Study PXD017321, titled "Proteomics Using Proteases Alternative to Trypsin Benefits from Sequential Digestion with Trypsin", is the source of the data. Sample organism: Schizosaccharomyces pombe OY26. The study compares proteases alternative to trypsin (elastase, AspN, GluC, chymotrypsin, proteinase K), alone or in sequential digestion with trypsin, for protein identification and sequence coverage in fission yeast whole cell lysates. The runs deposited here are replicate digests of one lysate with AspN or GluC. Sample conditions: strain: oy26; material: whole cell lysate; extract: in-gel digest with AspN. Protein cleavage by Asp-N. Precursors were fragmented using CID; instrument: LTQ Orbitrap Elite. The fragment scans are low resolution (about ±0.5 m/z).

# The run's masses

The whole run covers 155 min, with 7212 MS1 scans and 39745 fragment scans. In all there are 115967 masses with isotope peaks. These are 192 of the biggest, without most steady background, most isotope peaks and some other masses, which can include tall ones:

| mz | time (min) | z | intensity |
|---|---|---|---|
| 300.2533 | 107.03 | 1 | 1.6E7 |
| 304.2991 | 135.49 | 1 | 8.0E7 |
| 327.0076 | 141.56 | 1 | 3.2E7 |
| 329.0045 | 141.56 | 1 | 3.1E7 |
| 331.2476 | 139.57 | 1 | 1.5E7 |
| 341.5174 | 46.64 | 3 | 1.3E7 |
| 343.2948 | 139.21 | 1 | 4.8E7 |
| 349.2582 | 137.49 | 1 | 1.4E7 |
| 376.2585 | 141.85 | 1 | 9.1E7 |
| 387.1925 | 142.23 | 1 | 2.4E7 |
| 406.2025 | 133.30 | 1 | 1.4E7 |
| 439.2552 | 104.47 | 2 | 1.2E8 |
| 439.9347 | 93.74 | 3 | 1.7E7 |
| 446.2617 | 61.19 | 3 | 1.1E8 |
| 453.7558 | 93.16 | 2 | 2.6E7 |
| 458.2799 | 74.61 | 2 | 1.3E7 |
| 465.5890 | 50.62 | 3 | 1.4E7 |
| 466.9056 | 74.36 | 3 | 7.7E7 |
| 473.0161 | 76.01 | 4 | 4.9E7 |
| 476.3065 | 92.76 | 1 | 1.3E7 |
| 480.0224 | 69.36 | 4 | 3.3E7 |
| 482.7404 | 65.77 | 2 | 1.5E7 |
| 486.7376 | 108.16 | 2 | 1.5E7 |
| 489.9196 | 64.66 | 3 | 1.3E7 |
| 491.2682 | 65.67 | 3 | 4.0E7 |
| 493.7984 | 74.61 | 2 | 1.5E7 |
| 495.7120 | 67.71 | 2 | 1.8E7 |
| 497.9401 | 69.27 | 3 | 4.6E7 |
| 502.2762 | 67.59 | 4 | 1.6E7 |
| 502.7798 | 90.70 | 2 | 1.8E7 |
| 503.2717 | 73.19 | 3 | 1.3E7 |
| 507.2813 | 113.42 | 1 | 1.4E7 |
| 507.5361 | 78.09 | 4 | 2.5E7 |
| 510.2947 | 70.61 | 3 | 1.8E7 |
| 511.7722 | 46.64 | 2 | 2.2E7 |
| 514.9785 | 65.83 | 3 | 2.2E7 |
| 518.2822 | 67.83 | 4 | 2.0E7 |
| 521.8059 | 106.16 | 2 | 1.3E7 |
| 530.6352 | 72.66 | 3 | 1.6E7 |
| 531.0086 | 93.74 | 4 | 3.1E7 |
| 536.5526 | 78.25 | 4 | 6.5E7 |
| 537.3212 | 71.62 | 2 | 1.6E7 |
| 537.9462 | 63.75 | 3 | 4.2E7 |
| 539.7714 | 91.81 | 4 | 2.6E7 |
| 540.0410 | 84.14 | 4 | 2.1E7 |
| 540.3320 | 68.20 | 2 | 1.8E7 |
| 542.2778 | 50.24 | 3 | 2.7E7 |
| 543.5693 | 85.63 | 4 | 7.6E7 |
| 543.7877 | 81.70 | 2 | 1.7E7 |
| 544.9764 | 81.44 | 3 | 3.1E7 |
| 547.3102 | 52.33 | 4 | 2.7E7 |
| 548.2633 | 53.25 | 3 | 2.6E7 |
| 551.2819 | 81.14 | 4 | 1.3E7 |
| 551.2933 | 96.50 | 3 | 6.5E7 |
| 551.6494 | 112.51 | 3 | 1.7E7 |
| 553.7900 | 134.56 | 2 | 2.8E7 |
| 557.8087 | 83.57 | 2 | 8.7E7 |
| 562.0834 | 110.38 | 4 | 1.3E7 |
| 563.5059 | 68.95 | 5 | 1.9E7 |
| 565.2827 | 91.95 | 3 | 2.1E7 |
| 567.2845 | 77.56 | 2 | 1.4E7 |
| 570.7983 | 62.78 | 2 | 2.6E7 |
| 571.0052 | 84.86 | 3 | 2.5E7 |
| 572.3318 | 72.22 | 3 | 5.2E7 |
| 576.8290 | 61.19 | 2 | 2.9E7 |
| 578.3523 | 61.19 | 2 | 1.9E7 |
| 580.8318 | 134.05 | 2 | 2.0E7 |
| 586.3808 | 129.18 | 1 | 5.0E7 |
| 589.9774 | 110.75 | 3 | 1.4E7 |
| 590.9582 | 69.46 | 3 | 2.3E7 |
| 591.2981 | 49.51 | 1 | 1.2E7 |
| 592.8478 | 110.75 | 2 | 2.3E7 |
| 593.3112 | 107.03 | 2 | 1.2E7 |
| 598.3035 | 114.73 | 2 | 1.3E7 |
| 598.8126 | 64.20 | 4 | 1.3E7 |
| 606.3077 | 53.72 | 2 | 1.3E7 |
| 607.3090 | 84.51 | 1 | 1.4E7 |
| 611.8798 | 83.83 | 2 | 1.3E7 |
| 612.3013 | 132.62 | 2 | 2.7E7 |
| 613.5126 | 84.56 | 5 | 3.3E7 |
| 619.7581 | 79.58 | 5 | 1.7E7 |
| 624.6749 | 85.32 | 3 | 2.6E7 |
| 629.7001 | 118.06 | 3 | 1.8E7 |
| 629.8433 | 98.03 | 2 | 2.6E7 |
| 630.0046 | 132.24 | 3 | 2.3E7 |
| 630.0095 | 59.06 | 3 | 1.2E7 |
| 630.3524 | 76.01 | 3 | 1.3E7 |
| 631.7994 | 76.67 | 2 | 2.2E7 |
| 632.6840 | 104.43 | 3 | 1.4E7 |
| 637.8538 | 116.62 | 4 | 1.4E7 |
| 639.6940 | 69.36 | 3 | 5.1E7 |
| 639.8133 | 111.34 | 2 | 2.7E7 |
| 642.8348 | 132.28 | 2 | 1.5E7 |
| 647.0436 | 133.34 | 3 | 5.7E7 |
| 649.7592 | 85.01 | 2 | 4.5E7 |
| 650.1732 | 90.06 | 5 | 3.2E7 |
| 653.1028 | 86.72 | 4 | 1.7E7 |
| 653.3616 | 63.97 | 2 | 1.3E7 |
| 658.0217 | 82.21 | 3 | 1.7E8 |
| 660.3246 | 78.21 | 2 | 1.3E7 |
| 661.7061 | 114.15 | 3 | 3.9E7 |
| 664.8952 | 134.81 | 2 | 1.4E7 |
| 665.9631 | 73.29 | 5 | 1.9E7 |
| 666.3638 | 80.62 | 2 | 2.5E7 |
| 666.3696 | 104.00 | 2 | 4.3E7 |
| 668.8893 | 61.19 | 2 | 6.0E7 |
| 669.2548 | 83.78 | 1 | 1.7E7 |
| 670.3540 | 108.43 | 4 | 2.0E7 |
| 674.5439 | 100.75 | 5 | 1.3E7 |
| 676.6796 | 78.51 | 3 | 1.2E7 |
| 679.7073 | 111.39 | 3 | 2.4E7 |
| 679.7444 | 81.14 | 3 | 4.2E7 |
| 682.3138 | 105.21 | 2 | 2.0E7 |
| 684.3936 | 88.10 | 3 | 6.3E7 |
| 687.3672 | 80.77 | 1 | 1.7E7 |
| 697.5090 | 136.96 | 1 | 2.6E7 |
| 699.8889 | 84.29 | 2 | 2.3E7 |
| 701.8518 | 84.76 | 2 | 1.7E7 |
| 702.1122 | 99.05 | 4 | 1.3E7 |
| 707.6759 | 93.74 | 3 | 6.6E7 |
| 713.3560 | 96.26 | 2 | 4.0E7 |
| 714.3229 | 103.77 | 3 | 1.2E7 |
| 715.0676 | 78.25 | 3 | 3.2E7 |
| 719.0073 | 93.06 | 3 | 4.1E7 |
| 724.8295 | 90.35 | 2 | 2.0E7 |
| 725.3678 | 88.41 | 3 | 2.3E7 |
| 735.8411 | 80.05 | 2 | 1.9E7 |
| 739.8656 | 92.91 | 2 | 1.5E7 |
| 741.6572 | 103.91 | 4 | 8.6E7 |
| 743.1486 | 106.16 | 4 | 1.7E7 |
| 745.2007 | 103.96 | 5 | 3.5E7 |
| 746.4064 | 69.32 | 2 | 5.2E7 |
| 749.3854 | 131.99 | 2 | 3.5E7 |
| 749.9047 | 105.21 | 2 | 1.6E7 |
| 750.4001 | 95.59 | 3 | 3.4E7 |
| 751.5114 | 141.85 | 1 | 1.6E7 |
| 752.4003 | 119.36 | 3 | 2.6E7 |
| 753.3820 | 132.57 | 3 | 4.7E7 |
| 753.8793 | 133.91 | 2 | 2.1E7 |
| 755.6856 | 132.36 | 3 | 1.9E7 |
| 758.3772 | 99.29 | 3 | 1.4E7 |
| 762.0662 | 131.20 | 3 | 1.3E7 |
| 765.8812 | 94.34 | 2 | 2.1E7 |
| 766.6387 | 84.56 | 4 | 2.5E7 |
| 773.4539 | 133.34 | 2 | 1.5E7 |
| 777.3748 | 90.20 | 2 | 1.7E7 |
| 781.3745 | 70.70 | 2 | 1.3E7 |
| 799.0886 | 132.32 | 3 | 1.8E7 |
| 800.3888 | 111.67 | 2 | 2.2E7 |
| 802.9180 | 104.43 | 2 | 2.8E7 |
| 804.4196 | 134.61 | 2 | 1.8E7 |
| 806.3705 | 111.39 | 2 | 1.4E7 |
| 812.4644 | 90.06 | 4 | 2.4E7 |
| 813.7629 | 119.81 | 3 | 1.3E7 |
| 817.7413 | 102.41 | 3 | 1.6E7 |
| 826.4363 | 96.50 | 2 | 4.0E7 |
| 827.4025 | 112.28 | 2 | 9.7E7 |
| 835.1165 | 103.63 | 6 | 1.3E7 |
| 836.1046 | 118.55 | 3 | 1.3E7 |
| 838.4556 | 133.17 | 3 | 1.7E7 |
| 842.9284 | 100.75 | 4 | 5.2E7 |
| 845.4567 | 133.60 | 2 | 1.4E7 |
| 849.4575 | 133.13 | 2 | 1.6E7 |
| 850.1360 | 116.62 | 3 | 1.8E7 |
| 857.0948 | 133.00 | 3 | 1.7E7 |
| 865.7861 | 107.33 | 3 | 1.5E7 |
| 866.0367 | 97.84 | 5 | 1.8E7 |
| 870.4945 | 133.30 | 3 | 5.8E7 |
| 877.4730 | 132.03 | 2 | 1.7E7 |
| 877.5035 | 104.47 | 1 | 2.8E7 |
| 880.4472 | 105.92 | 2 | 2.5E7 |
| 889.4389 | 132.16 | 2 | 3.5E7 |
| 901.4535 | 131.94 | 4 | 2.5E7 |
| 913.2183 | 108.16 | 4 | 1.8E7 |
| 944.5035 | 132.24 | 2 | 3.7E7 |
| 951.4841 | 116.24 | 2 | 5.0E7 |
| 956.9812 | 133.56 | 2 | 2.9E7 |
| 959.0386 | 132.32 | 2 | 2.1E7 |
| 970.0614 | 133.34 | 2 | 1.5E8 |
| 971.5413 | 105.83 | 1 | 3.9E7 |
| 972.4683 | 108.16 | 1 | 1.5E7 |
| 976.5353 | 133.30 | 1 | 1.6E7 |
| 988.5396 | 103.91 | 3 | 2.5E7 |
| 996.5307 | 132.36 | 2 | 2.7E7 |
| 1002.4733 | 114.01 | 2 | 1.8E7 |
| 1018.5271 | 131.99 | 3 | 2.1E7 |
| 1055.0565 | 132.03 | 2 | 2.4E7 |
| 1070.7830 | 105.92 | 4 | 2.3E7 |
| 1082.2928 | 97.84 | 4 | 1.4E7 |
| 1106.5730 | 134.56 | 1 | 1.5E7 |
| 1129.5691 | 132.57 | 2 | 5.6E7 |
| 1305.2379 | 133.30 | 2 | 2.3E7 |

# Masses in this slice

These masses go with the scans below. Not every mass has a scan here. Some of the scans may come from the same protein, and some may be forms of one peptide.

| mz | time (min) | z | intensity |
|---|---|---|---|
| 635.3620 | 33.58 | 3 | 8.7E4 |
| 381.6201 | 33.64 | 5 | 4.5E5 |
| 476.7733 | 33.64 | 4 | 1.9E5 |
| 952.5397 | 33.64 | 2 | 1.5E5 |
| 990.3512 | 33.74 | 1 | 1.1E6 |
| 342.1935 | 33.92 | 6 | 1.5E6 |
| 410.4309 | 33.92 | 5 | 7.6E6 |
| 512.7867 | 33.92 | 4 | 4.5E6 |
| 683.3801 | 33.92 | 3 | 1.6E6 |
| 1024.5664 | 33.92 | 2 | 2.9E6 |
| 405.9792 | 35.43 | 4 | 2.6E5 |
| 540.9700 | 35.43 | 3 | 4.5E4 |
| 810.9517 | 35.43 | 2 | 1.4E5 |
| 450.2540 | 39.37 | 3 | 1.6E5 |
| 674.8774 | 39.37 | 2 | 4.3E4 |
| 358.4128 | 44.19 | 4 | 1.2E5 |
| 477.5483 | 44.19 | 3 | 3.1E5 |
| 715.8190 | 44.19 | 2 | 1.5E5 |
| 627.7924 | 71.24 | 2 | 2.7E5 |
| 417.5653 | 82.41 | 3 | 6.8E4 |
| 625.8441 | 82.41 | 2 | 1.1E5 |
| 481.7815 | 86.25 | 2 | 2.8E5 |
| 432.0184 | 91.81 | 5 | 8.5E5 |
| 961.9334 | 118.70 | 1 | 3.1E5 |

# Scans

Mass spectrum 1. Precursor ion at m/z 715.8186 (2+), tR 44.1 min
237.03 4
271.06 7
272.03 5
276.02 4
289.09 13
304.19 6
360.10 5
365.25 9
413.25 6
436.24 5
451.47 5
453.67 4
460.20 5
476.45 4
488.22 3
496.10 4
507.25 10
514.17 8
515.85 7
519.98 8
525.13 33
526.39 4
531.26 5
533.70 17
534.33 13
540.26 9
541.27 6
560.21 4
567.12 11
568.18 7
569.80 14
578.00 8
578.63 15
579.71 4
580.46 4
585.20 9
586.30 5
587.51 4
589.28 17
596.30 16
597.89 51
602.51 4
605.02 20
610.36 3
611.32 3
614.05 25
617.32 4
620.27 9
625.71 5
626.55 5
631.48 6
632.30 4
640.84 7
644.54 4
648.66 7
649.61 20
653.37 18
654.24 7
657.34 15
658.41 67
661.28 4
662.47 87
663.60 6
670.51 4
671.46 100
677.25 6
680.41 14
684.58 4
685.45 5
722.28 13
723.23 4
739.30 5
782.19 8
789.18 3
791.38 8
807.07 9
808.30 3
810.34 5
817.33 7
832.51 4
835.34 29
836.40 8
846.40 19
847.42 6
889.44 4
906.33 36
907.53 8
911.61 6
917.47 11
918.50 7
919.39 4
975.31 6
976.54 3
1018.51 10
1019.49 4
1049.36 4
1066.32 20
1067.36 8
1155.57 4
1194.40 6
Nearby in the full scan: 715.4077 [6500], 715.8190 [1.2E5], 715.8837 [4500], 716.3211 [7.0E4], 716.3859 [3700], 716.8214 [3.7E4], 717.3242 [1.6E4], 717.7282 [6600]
Proposed sequence: DC[+57.0215]HTAHIAC[+57.0215]KFA
Reliability: high, 99%
Runners-up: none found
Ions assigned: y(2) = 237.03, b(2) = 276.02, y(3) = 365.25, b(3) = 413.25, b(4)-H2O = 496.10, y(4)-H2O = 507.25, b(4) = 514.17, y(4) = 525.13, b(9)^2 = 533.70, b(5)-H2O = 567.12, b(5) = 585.20, y(5) = 596.30, b(10)^2 = 597.89, y(11)^2 = 658.41, b(11)^2 = 671.46, b(6) = 722.28, b(6) M+1 = 723.23, b(7)-H2O = 817.33, b(7) = 835.34, b(7) M+1 = 836.40, y(7) = 846.40, y(7) M+1 = 847.42, b(8) = 906.33, y(8) = 917.47, y(8) M+1 = 918.50, y(9) = 1018.51, y(9) M+1 = 1019.49, b(9) = 1066.32, b(9) M+1 = 1067.36, y(10) = 1155.57, b(10) = 1194.40

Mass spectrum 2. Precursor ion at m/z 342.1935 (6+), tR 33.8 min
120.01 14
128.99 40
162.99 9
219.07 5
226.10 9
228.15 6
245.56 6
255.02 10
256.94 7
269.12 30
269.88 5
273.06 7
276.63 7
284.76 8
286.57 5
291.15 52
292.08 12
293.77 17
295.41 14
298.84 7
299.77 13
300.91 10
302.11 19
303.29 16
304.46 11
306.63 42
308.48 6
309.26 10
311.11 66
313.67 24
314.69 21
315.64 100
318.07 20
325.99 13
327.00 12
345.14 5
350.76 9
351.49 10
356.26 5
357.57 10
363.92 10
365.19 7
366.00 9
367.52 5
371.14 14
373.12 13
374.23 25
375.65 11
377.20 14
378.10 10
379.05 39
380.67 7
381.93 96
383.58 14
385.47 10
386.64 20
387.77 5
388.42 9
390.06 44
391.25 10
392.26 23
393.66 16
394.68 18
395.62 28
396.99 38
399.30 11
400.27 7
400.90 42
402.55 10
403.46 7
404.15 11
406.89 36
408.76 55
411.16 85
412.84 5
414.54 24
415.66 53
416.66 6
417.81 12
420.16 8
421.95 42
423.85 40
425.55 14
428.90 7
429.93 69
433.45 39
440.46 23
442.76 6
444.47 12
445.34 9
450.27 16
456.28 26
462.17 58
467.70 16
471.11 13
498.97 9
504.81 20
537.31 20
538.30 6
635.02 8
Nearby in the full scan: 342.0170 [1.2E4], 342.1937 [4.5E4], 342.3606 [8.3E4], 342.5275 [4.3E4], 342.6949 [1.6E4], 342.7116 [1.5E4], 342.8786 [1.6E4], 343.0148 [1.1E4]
Proposed sequence: DRRSGKKIEESPKFVKSG
Reliability: high, 99%
Runners-up: none found
Ions assigned: imm F = 120.01, y(2) = 162.99, y(3)-H2O = 273.06, y(3) = 291.15, y(7)^2 = 381.93, y(4) = 390.06, y(4) M+1 = 391.25, b(10)^3 = 400.90, b(12)^3 = 462.17, y(5) = 537.31, y(5) M+1 = 538.30

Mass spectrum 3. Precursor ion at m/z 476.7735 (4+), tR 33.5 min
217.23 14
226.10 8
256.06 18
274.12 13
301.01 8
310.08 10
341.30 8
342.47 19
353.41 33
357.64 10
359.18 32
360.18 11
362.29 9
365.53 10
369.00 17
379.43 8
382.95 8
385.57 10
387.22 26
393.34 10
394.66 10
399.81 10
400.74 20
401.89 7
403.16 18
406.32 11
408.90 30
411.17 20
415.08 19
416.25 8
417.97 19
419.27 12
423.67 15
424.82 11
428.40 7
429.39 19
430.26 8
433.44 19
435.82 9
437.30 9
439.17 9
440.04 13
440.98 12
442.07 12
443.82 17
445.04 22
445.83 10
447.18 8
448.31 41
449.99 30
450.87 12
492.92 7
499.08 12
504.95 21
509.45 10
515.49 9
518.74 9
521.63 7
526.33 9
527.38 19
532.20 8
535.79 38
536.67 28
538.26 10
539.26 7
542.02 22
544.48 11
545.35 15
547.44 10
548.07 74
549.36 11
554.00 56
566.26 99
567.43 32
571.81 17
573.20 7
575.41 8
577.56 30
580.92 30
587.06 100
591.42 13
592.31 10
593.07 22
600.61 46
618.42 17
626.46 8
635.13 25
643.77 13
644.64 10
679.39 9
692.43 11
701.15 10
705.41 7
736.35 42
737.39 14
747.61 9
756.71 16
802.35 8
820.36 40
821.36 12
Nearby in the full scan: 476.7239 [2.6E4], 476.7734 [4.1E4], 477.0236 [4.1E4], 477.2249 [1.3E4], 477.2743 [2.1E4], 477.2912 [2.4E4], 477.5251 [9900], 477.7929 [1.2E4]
Proposed sequence: DRRSGKKIEESPKFVK
Reliability: high, 99%
Runners-up: none found
Ions assigned: y(6)^2 = 353.41, y(3) = 393.34, b(3) = 428.40, b(9)^2 = 535.79, b(14)^3 = 554.00, b(15)^3 = 587.06, b(10)^2 = 600.61, y(5) = 618.42, b(12)^2 = 692.43, y(6) = 705.41, b(13)^2 = 756.71

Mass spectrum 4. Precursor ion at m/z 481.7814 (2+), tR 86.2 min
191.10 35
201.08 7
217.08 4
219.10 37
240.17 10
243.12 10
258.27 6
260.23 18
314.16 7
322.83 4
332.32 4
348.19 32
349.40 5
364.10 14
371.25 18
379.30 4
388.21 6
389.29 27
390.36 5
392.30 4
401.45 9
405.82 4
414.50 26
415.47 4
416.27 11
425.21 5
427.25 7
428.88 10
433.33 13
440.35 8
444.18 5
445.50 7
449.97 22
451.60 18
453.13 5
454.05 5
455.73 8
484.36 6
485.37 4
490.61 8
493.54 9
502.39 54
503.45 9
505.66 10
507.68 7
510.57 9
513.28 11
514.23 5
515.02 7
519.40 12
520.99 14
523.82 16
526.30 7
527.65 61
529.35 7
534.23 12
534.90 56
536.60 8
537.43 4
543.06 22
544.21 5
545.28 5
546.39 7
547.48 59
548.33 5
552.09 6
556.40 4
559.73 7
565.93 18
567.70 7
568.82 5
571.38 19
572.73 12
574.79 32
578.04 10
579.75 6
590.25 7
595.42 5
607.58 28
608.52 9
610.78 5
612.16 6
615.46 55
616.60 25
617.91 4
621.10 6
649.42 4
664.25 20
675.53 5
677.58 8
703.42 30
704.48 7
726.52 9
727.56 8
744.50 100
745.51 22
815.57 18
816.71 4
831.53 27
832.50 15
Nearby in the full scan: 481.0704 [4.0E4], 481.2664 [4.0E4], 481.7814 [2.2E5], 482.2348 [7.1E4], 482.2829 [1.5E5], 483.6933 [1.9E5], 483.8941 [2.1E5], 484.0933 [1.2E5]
Proposed sequence: FAELIEKI
Reliability: high, 99%
Runners-up: none found
Ions assigned: a(2) = 191.10, b(2)-H2O = 201.08, b(2) = 219.10, y(2) = 260.23, b(3) = 348.19, y(3)-H2O = 371.25, y(3) = 389.29, y(3) M+1 = 390.36, a(4) = 433.33, y(4)-H2O = 484.36, y(4) = 502.39, y(4) M+1 = 503.45, a(5) = 546.39, b(5)-H2O = 556.40, y(5) = 615.46, y(5) M+1 = 616.60, b(6) = 703.42, b(6) M+1 = 704.48, y(6)-H2O = 726.52, y(6) = 744.50, y(6) M+1 = 745.51, y(7) = 815.57, y(7) M+1 = 816.71, b(7) = 831.53, b(7) M+1 = 832.50

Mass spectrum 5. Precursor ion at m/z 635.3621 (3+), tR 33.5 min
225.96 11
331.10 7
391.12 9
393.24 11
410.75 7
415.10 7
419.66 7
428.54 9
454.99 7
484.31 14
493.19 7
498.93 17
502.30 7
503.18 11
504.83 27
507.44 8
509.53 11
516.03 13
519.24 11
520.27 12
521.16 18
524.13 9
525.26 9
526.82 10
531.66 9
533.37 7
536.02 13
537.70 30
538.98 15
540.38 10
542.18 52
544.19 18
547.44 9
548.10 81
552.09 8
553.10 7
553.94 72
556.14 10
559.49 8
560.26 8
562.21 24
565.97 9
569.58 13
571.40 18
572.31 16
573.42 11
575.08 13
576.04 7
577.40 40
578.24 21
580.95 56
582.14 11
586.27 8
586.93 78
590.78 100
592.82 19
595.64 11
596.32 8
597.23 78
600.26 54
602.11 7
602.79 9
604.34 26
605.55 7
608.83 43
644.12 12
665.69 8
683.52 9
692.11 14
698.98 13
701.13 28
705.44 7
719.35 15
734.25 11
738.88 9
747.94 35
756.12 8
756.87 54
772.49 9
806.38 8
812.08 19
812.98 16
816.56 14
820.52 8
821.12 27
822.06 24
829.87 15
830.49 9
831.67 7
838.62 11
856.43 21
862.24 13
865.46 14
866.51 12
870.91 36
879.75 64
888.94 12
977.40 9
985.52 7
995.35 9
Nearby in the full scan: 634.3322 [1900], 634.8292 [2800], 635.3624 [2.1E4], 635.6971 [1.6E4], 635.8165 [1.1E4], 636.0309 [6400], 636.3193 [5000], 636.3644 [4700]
Same neutral mass as scan 3, in a different charge state and at about the same time. The peaks in common include that scan's b(9)^2, b(10)^2, b(13)^2, b(14)^3, b(15)^3, y(3) and y(6).
Proposed sequence: DRRSGKKIEESPKFVK
Reliability: high, 99%
Runners-up: none found
Ions assigned: y(3) = 393.24, y(13)^3 = 493.19, y(4) = 521.16, b(9)^2 = 536.02, y(9)^2 = 538.98, b(14)^3 = 553.94, b(15)^3 = 586.93, y(15)^3 = 597.23, b(10)^2 = 600.26, y(10)^2 = 602.79, b(11)^2 = 644.12, y(6) = 705.44, y(13)^2 = 738.88, b(13)^2 = 756.87, b(14)^2 = 829.87, b(15)^2 = 879.75

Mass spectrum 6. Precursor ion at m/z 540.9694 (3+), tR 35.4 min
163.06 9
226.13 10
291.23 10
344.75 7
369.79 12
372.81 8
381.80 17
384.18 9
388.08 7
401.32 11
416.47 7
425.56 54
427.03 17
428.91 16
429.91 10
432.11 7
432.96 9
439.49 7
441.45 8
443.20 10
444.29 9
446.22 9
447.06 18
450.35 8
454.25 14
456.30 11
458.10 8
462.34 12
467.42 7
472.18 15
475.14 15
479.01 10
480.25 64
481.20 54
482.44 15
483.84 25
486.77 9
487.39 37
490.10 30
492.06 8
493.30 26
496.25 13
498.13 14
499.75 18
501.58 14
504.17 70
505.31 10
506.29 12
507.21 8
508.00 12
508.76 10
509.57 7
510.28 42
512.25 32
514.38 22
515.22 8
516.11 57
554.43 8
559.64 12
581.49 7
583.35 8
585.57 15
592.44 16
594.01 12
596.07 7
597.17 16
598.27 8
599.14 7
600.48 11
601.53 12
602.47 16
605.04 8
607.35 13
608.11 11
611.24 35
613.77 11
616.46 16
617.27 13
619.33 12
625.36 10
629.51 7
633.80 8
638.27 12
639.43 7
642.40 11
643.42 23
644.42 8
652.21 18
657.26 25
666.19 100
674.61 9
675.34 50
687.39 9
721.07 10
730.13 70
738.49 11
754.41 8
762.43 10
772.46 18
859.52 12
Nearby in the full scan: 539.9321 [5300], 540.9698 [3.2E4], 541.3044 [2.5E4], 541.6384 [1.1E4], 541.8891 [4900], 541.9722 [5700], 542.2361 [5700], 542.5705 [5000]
Against scan 2, this peptide measures about 427.23 Da lighter. The peaks in common include that scan's y(2), y(3) and y(7)^2.
Proposed sequence: SGKKIEESPKFVKSG
Reliability: high, 99%
Runners-up: none found
Ions assigned: y(2) = 163.06, y(3) = 291.23, y(7)-H2O^2 = 372.81, y(7)^2 = 381.80, b(4) = 401.32, y(8)-H2O^2 = 416.47, y(8)^2 = 425.56, b(9)^2 = 479.01, y(9)^2 = 490.10, y(14)^3 = 512.25, b(5) = 514.38, b(5) M+1 = 515.22, b(14)^3 = 516.11, y(10)^2 = 554.43, y(11)^2 = 611.24, b(11)^2 = 616.46, b(6)-H2O = 625.36, b(6) = 643.42, b(6) M+1 = 644.42, b(12)^2 = 666.19, y(12)^2 = 675.34, b(13)^2 = 730.13, b(7)-H2O = 754.41, y(7) = 762.43, b(7) = 772.46, b(8) = 859.52

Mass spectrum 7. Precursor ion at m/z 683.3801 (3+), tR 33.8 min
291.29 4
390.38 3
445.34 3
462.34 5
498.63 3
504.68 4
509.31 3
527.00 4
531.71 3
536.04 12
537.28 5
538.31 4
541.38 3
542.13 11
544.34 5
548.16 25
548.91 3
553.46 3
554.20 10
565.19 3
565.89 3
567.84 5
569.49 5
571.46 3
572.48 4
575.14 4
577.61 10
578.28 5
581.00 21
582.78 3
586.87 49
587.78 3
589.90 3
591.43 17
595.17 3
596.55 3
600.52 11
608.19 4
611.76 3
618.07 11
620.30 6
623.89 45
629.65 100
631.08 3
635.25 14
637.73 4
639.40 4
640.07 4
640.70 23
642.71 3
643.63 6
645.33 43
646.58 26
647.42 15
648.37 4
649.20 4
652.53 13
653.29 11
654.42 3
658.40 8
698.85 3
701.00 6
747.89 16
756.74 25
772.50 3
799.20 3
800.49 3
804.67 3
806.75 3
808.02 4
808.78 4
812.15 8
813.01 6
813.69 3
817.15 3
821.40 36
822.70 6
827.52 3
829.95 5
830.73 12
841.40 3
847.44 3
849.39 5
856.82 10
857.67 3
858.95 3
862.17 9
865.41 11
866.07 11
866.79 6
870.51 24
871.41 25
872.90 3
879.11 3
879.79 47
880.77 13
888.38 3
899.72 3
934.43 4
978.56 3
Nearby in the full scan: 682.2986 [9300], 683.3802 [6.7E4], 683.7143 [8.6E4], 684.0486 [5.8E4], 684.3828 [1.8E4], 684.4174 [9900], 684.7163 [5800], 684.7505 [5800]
Relative to scan 3, this peptide measures about 144.05 Da heavier. The peaks in common include scan 3's b(9)^2, b(10)^2, b(13)^2 and b(15)^3. Moved by the same mass: scan 3's y(6) to 849.39 (y(8) here).
Proposed sequence: DRRSGKKIEESPKFVKSG
Reliability: fairly high, 90%
Runners-up: none found
Ions assigned: y(3) = 291.29, y(4) = 390.38, b(9)^2 = 536.04, y(10)^2 or b(5)-H2O = 554.20, b(15)^3 = 586.87, b(10)-H2O^2 = 591.43, b(10)^2 = 600.52, b(16)^3 = 629.65, y(17)^3 = 645.33, b(13)^2 = 756.74, b(14)-H2O^2 or b(14)-NH3^2 = 821.40, y(8) = 849.39, b(15)-H2O^2 = 870.51, b(15)^2 = 879.79, y(9) = 978.56

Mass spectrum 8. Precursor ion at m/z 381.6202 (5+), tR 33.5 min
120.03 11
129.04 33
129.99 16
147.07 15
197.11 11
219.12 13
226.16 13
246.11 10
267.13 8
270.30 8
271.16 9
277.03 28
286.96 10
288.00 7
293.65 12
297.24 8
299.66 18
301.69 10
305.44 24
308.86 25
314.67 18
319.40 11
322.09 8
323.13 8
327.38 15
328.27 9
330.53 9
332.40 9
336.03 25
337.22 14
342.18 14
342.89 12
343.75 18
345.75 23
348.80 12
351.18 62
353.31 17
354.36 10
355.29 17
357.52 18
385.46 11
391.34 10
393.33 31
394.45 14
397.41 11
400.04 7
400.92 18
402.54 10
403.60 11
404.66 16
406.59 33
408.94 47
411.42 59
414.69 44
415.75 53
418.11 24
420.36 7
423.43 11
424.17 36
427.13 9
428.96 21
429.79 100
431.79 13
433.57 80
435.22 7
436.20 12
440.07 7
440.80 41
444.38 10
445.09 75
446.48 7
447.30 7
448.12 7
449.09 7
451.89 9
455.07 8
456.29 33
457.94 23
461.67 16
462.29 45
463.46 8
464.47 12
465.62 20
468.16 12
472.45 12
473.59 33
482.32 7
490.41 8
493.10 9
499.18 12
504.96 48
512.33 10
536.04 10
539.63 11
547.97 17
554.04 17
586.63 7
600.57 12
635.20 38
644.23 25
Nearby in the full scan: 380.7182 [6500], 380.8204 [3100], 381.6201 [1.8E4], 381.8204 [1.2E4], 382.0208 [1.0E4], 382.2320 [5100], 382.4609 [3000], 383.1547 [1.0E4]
Same neutral mass as scan 5, in a different charge state and at about the same time. Recurring here: scan 5's b(9)^2, b(10)^2 and y(3).
Proposed sequence: DRRSGKKIEESPKFVK
Reliability: high, 99%
Runners-up: none found
Ions assigned: imm F = 120.03, y(1)-H2O = 129.04, y(1) = 147.07, y(2) = 246.11, y(3) = 393.33, b(7)^2 = 414.69, b(11)^3 = 429.79, y(11)^3 = 445.09, b(12)^3 or b(8)-H2O^2 = 462.29, y(8)^2 = 482.32, b(13)^3 = 504.96, b(9)^2 = 536.04, b(10)^2 = 600.57

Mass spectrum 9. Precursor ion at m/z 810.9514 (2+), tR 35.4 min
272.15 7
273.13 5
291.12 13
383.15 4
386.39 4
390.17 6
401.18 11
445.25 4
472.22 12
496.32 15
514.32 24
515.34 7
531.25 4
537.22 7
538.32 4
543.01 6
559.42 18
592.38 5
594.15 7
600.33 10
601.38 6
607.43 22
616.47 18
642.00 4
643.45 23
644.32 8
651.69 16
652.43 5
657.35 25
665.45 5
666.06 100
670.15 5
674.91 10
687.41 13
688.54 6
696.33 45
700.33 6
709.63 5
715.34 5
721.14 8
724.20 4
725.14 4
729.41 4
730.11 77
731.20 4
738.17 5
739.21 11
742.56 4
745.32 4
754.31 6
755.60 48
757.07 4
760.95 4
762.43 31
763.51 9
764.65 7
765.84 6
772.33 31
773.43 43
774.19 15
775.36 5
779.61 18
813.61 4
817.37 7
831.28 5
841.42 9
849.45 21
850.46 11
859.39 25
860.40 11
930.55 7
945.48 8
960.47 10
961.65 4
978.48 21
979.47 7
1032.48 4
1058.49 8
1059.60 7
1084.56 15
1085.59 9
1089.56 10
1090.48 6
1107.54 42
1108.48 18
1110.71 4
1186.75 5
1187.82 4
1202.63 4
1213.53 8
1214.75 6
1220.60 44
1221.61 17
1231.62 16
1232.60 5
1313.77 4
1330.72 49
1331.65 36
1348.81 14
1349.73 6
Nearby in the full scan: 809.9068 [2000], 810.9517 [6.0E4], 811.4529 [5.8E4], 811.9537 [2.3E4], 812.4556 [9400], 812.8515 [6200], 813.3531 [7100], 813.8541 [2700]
Same neutral mass as scan 6, in a different charge state and at about the same time. Shared peaks include that scan's b(5), b(6), b(7), b(8), b(11)^2, y(3), y(7) and y(12)^2.
Proposed sequence: SGKKIEESPKFVKSG
Reliability: high, 99%
Runners-up: none found
Ions assigned: y(3) = 291.12, b(4)-H2O = 383.15, y(4) = 390.17, b(4) = 401.18, b(5)-H2O = 496.32, b(5) = 514.32, b(5) M+1 = 515.34, y(5) = 537.22, b(11)^2 = 616.47, b(6) = 643.45, b(6) M+1 = 644.32, y(6) = 665.45, b(12)^2 or y(12)-H2O^2 = 666.06, y(12)^2 = 674.91, b(13)^2 or y(13)-H2O^2 = 730.11, y(7)-NH3 = 745.32, b(7)-H2O = 754.31, y(7) = 762.43, y(7) M+1 = 763.51, b(7) = 772.33, b(14)^2 = 773.43, b(8)-H2O = 841.42, y(8) = 849.45, y(8) M+1 = 850.46, b(8) = 859.39, b(8) M+1 = 860.40, y(9)-H2O = 960.47, y(9)-H2O M+1 = 961.65, y(9) = 978.48, y(9) M+1 = 979.47, b(10) = 1084.56, b(10) M+1 = 1085.59, y(10)-H2O = 1089.56, y(10) = 1107.54, y(10) M+1 = 1108.48, y(11)-H2O = 1202.63, b(11)-H2O = 1213.53, y(11) = 1220.60, y(11) M+1 = 1221.61, b(11) = 1231.62, b(11) M+1 = 1232.60, b(12)-NH3 = 1313.77, b(12) = 1330.72, b(12) M+1 = 1331.65, y(12) = 1348.81, y(12) M+1 = 1349.73

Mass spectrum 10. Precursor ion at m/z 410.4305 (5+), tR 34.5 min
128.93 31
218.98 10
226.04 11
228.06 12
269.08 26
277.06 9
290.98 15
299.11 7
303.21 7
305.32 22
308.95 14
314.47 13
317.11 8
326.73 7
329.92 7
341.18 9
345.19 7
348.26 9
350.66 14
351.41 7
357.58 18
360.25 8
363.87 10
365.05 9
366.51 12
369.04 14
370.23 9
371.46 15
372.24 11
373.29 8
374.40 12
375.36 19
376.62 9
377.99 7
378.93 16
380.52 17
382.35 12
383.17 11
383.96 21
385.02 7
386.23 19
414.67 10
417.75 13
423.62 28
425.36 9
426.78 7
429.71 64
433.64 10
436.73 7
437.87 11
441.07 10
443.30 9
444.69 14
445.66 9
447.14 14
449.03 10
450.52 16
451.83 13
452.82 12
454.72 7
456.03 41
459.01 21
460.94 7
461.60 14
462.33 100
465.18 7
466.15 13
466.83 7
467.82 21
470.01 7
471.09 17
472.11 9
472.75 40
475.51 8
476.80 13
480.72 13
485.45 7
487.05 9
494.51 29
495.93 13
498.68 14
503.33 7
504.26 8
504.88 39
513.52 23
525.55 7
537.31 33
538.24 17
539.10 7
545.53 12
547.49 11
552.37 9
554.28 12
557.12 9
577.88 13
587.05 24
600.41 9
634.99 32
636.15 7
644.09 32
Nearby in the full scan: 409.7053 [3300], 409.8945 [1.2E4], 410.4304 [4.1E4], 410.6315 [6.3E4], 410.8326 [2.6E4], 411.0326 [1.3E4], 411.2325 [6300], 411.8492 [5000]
Against scan 8, this peptide measures about 144.05 Da heavier. Recurring here: scan 8's b(10)^2, b(11)^3 and b(13)^3. Moved by the same mass: that scan's y(3) to 537.31 (y(5) here).
Proposed sequence: DRRSGKKIEESPKFVKSG
Reliability: high, 99%
Runners-up: none found
Ions assigned: b(11)^3 = 429.71, b(12)^3 or b(8)-H2O^2 = 462.33, b(13)^3 = 504.88, y(5) = 537.31, y(10)^2 or b(5)-H2O = 554.28, b(10)^2 = 600.41, b(11)-H2O^2 = 634.99, b(11)^2 = 644.09

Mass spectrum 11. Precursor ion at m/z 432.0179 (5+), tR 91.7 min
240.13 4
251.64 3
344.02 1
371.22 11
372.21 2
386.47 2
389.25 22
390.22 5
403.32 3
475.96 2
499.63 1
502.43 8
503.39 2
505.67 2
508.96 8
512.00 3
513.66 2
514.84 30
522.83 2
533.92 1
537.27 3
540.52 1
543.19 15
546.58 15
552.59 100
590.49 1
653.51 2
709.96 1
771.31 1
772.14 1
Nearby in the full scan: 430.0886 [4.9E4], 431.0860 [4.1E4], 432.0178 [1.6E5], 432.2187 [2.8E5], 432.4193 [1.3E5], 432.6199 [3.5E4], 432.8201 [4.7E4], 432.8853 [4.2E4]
Proposed sequence: DC[+57.0215]HTAHIAC[+57.0215]KFAELIEKI
Reliability: low, 60%
Runners-up: none found
Ions assigned: y(4)^2 = 251.64, y(3)-H2O = 371.22, y(3) = 389.25, y(3) M+1 = 390.22, y(4) = 502.43, y(4) M+1 = 503.39, b(13)^3 = 514.84, b(14)^3 = 552.59

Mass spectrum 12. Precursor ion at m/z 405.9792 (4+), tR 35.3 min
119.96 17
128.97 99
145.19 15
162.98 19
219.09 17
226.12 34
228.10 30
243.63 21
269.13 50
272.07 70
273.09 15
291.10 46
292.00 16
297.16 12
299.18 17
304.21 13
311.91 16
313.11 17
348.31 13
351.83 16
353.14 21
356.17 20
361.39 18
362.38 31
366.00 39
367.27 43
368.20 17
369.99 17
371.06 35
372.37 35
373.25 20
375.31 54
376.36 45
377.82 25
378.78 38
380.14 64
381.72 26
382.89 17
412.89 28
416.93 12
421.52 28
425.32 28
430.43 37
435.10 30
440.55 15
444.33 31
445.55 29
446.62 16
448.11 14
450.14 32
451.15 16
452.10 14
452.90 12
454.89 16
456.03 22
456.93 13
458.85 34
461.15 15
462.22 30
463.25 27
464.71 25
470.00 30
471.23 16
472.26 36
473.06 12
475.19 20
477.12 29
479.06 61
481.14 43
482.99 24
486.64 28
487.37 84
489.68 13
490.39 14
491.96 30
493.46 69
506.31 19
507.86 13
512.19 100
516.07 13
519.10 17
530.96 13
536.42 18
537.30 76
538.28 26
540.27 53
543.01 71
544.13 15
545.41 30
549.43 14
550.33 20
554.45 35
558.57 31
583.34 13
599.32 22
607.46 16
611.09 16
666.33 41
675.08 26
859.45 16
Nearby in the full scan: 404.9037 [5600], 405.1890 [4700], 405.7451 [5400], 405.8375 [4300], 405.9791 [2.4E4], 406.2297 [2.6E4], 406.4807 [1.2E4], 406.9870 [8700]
The same neutral mass as scan 9, in a different charge state and at about the same time. Recurring here: that scan's b(8), y(3), y(5) and y(12)^2.
Proposed sequence: SGKKIEESPKFVKSG
Reliability: high, 99%
Runners-up: none found
Ions assigned: imm F = 119.96, y(2) = 162.98, y(3) = 291.10, b(10)^3 = 362.38, y(7)^2 = 381.72, y(8)^2 = 425.32, b(8)^2 = 430.43, b(9)^2 = 479.06, y(9)^2 = 489.68, y(14)^3 = 512.19, y(5) = 537.30, y(5) M+1 = 538.28, b(10)^2 = 543.01, y(10)^2 = 554.45, y(11)^2 = 611.09, y(12)^2 = 675.08, b(8) = 859.45

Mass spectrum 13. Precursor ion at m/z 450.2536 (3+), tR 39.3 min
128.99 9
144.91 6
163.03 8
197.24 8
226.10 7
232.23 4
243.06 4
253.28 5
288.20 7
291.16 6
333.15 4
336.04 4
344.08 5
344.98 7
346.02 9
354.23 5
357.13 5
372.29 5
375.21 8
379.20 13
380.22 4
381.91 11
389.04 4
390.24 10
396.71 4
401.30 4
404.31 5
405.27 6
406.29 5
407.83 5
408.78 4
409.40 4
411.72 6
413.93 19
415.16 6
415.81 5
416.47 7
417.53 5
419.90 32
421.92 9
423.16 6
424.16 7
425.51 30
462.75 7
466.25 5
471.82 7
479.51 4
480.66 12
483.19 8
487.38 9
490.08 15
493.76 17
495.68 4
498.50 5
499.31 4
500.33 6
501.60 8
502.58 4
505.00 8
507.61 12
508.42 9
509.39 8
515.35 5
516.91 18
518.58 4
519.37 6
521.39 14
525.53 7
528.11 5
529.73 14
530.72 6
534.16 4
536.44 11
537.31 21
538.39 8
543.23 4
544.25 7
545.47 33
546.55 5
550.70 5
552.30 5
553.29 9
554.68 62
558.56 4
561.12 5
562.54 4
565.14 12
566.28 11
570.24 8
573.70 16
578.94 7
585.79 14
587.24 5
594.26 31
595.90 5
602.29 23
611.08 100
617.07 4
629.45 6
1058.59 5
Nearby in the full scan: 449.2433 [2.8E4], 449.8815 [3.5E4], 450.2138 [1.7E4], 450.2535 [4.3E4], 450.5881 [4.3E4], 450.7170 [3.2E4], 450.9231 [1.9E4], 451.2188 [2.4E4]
Relative to scan 6, this peptide measures about 272.15 Da lighter. The peaks in common include that scan's y(2), y(3), y(7)^2, y(9)^2, y(10)^2 and y(11)^2. Shifted by that mass, divided by the ion's charge: scan 6's b(7) to 500.33 (b(4) here), b(8) to 587.24 (b(5) here), b(12)^2 to 529.73 (b(9)^2 here), b(13)^2 to 594.26 (b(10)^2 here).
Proposed sequence: KIEESPKFVKSG
Reliability: high, 99%
Runners-up: none found
Ions assigned: y(2) = 163.03, y(3) = 291.16, y(7)^2 = 381.91, y(4) = 390.24, y(8)^2 or b(11)^3 = 425.51, b(8)^2 or y(9)-H2O^2 = 480.66, b(4)-NH3 = 483.19, y(9)^2 = 490.08, b(4) = 500.33, b(9)^2 = 529.73, y(5) = 537.31, y(5) M+1 = 538.39, y(10)-H2O^2 = 545.47, y(10)^2 = 554.68, b(5) = 587.24, b(10)^2 = 594.26, y(11)^2 = 611.08, b(9) = 1058.59

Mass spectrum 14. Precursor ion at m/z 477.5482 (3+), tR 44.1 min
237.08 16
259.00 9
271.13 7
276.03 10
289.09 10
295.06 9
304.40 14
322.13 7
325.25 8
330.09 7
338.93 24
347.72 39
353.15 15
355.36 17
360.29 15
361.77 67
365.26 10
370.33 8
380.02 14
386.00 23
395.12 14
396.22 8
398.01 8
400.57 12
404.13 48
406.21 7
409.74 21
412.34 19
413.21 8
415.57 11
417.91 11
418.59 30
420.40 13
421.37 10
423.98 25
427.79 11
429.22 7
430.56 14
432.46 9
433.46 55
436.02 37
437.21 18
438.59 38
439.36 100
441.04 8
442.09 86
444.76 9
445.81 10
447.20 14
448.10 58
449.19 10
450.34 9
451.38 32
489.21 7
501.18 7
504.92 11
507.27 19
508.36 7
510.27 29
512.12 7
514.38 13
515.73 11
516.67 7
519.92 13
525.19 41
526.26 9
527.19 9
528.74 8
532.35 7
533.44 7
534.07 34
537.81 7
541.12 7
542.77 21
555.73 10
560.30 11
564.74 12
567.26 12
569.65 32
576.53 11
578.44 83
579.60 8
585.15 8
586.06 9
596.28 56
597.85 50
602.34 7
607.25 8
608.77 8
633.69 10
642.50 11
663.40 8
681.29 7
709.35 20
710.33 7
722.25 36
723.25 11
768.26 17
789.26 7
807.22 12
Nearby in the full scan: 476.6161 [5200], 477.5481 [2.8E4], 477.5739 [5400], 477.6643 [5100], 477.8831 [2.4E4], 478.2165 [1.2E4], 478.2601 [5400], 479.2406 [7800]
Same neutral mass as scan 1, at another charge and at about the same time. The peaks in common include that scan's b(5), b(6), b(9)^2, b(10)^2, y(2), y(3), y(4) and y(5).
Proposed sequence: DC[+57.0215]HTAHIAC[+57.0215]KFA
Reliability: high, 99%
Runners-up: none found
Ions assigned: y(2) = 237.08, b(2) = 276.03, y(6)^2 = 355.36, b(6)^2 = 361.77, y(3) = 365.26, b(3)-H2O = 395.12, b(7)^2 = 418.59, y(7)^2 = 423.98, y(11)^3 = 439.36, b(11)^3 = 448.10, y(4) = 525.19, y(4) M+1 = 526.26, b(9)^2 = 534.07, y(10)^2 = 578.44, b(5) = 585.15, y(5) = 596.28, b(10)^2 = 597.85, y(6) = 709.35, y(6) M+1 = 710.33, b(6) = 722.25, b(6) M+1 = 723.25

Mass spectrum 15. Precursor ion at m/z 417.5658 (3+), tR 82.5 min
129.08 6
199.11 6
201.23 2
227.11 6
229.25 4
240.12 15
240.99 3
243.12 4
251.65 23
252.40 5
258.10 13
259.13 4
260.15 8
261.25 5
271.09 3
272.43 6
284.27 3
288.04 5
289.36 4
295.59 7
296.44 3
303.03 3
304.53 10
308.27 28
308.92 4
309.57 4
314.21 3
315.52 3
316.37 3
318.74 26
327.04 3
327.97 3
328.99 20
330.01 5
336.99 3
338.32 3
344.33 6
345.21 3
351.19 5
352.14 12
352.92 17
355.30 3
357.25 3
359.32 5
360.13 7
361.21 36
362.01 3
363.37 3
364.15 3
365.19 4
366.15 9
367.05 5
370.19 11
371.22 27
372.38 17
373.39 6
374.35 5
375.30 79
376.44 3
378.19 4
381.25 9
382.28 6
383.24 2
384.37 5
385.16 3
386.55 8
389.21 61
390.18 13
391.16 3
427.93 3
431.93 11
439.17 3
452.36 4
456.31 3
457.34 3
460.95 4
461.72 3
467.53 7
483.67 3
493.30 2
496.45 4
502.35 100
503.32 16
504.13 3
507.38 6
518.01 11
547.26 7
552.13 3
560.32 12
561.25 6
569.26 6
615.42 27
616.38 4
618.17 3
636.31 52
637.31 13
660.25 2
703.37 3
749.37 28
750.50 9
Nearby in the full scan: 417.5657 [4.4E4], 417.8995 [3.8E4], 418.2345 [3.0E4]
Relative to scan 4, this peptide measures about 288.13 Da heavier. Recurring here: that scan's y(2), y(3), y(4) and y(5). Moved by the same mass: that scan's b(3) to 636.31 (b(5) here).
Proposed sequence: C[+57.0215]KFAELIEKI
Reliability: high, 99%
Runners-up: none found
Ions assigned: y(4)^2 = 251.65, y(2) = 260.15, y(5)^2 = 308.27, b(5)^2 = 318.74, b(6)-H2O^2 = 366.15, y(3)-H2O = 371.22, b(6)^2 = 375.30, y(3) = 389.21, y(3) M+1 = 390.18, b(7)^2 = 431.93, y(4) = 502.35, y(4) M+1 = 503.32, b(9)^2 = 560.32, y(5) = 615.42, y(5) M+1 = 616.38, b(5) = 636.31, b(5) M+1 = 637.31, b(6) = 749.37, b(6) M+1 = 750.50

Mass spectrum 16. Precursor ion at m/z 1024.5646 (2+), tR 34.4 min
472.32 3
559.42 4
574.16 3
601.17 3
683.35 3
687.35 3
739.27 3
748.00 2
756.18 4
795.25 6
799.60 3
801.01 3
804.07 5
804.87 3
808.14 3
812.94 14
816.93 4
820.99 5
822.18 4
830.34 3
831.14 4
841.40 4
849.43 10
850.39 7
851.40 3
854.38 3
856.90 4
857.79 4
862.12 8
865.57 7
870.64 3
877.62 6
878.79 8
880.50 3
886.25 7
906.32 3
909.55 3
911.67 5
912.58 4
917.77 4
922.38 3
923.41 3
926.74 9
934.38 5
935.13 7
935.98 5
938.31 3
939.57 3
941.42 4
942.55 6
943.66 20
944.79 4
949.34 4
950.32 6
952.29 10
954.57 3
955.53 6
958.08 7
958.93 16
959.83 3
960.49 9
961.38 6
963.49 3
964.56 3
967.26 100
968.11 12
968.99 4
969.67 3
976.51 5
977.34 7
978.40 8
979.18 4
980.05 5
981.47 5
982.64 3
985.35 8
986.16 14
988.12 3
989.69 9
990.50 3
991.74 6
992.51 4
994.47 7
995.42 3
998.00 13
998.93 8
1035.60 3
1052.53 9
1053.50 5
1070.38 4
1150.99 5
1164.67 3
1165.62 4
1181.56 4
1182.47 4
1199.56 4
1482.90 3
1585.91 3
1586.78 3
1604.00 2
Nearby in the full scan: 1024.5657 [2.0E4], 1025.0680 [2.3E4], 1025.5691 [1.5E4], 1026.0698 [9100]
Against scan 9, this peptide measures about 427.23 Da heavier. Recurring here: that scan's y(8). Moved by the same mass: that scan's b(5) to 941.42 (b(8) here), b(7) to 1199.56 (b(10) here).
Proposed sequence: DRRSGKKIEESPKFVKSG
Reliability: fairly high, 90%
Runners-up: none found
Ions assigned: b(6)-NH3 = 683.35, y(8) = 849.43, b(8) = 941.42, b(16)^2 = 943.66, y(9)-H2O = 960.49, y(9)-H2O M+1 = 961.38, y(17)^2 = 967.26, b(9)-H2O = 1052.53, b(10)-H2O = 1181.56, b(10)-H2O M+1 = 1182.47, b(10) = 1199.56

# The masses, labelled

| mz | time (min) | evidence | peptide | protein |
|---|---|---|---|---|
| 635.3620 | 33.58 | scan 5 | DRRSGKKIEESPKFVK | tef101 (or a close relative) |
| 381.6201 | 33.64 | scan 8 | DRRSGKKIEESPKFVK | tef101 (or a close relative) |
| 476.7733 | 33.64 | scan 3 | DRRSGKKIEESPKFVK | tef101 (or a close relative) |
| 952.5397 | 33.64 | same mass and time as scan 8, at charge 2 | DRRSGKKIEESPKFVK | tef101 (or a close relative) |
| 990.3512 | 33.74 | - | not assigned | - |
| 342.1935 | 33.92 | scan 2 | DRRSGKKIEESPKFVKSG | tef101 (or a close relative) |
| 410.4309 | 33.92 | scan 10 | DRRSGKKIEESPKFVKSG | tef101 (or a close relative) |
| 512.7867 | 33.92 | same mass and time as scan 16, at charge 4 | DRRSGKKIEESPKFVKSG | tef101 (or a close relative) |
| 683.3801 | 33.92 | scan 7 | DRRSGKKIEESPKFVKSG | tef101 (or a close relative) |
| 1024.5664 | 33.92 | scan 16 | DRRSGKKIEESPKFVKSG | tef101 (or a close relative) |
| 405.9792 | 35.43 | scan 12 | SGKKIEESPKFVKSG | tef101 (or a close relative) |
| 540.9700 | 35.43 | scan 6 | SGKKIEESPKFVKSG | tef101 (or a close relative) |
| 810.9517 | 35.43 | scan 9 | SGKKIEESPKFVKSG | tef101 (or a close relative) |
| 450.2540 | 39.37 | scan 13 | KIEESPKFVKSG | tef101 (or a close relative) |
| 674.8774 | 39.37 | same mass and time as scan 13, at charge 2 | KIEESPKFVKSG | tef101 (or a close relative) |
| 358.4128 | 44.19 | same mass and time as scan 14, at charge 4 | DC[+57.0215]HTAHIAC[+57.0215]KFA | tef101 (or a close relative) |
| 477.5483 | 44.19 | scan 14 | DC[+57.0215]HTAHIAC[+57.0215]KFA | tef101 (or a close relative) |
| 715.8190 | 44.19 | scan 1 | DC[+57.0215]HTAHIAC[+57.0215]KFA | tef101 (or a close relative) |
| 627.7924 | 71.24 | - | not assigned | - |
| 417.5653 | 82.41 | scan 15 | C[+57.0215]KFAELIEKI | tef101 (or a close relative) |
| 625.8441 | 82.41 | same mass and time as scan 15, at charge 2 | C[+57.0215]KFAELIEKI | tef101 (or a close relative) |
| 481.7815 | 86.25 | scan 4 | FAELIEKI | tef101 (or a close relative) |
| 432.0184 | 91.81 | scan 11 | DC[+57.0215]HTAHIAC[+57.0215]KFAELIEKI (uncertain) | tef101 (or a close relative), if the peptide is right |
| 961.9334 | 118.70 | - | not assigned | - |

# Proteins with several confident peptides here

- Scans 1, 2, 3, 4, 5, 6, 7, 8, 9, 10, 12, 13, 14, 15 and 16: 7 peptides of Elongation factor 1-alpha-A (tef101, P0CT53). These scans cover residues 360-395 of its 460 residues. Each could also come from a close relative. Scan 11 may belong here too.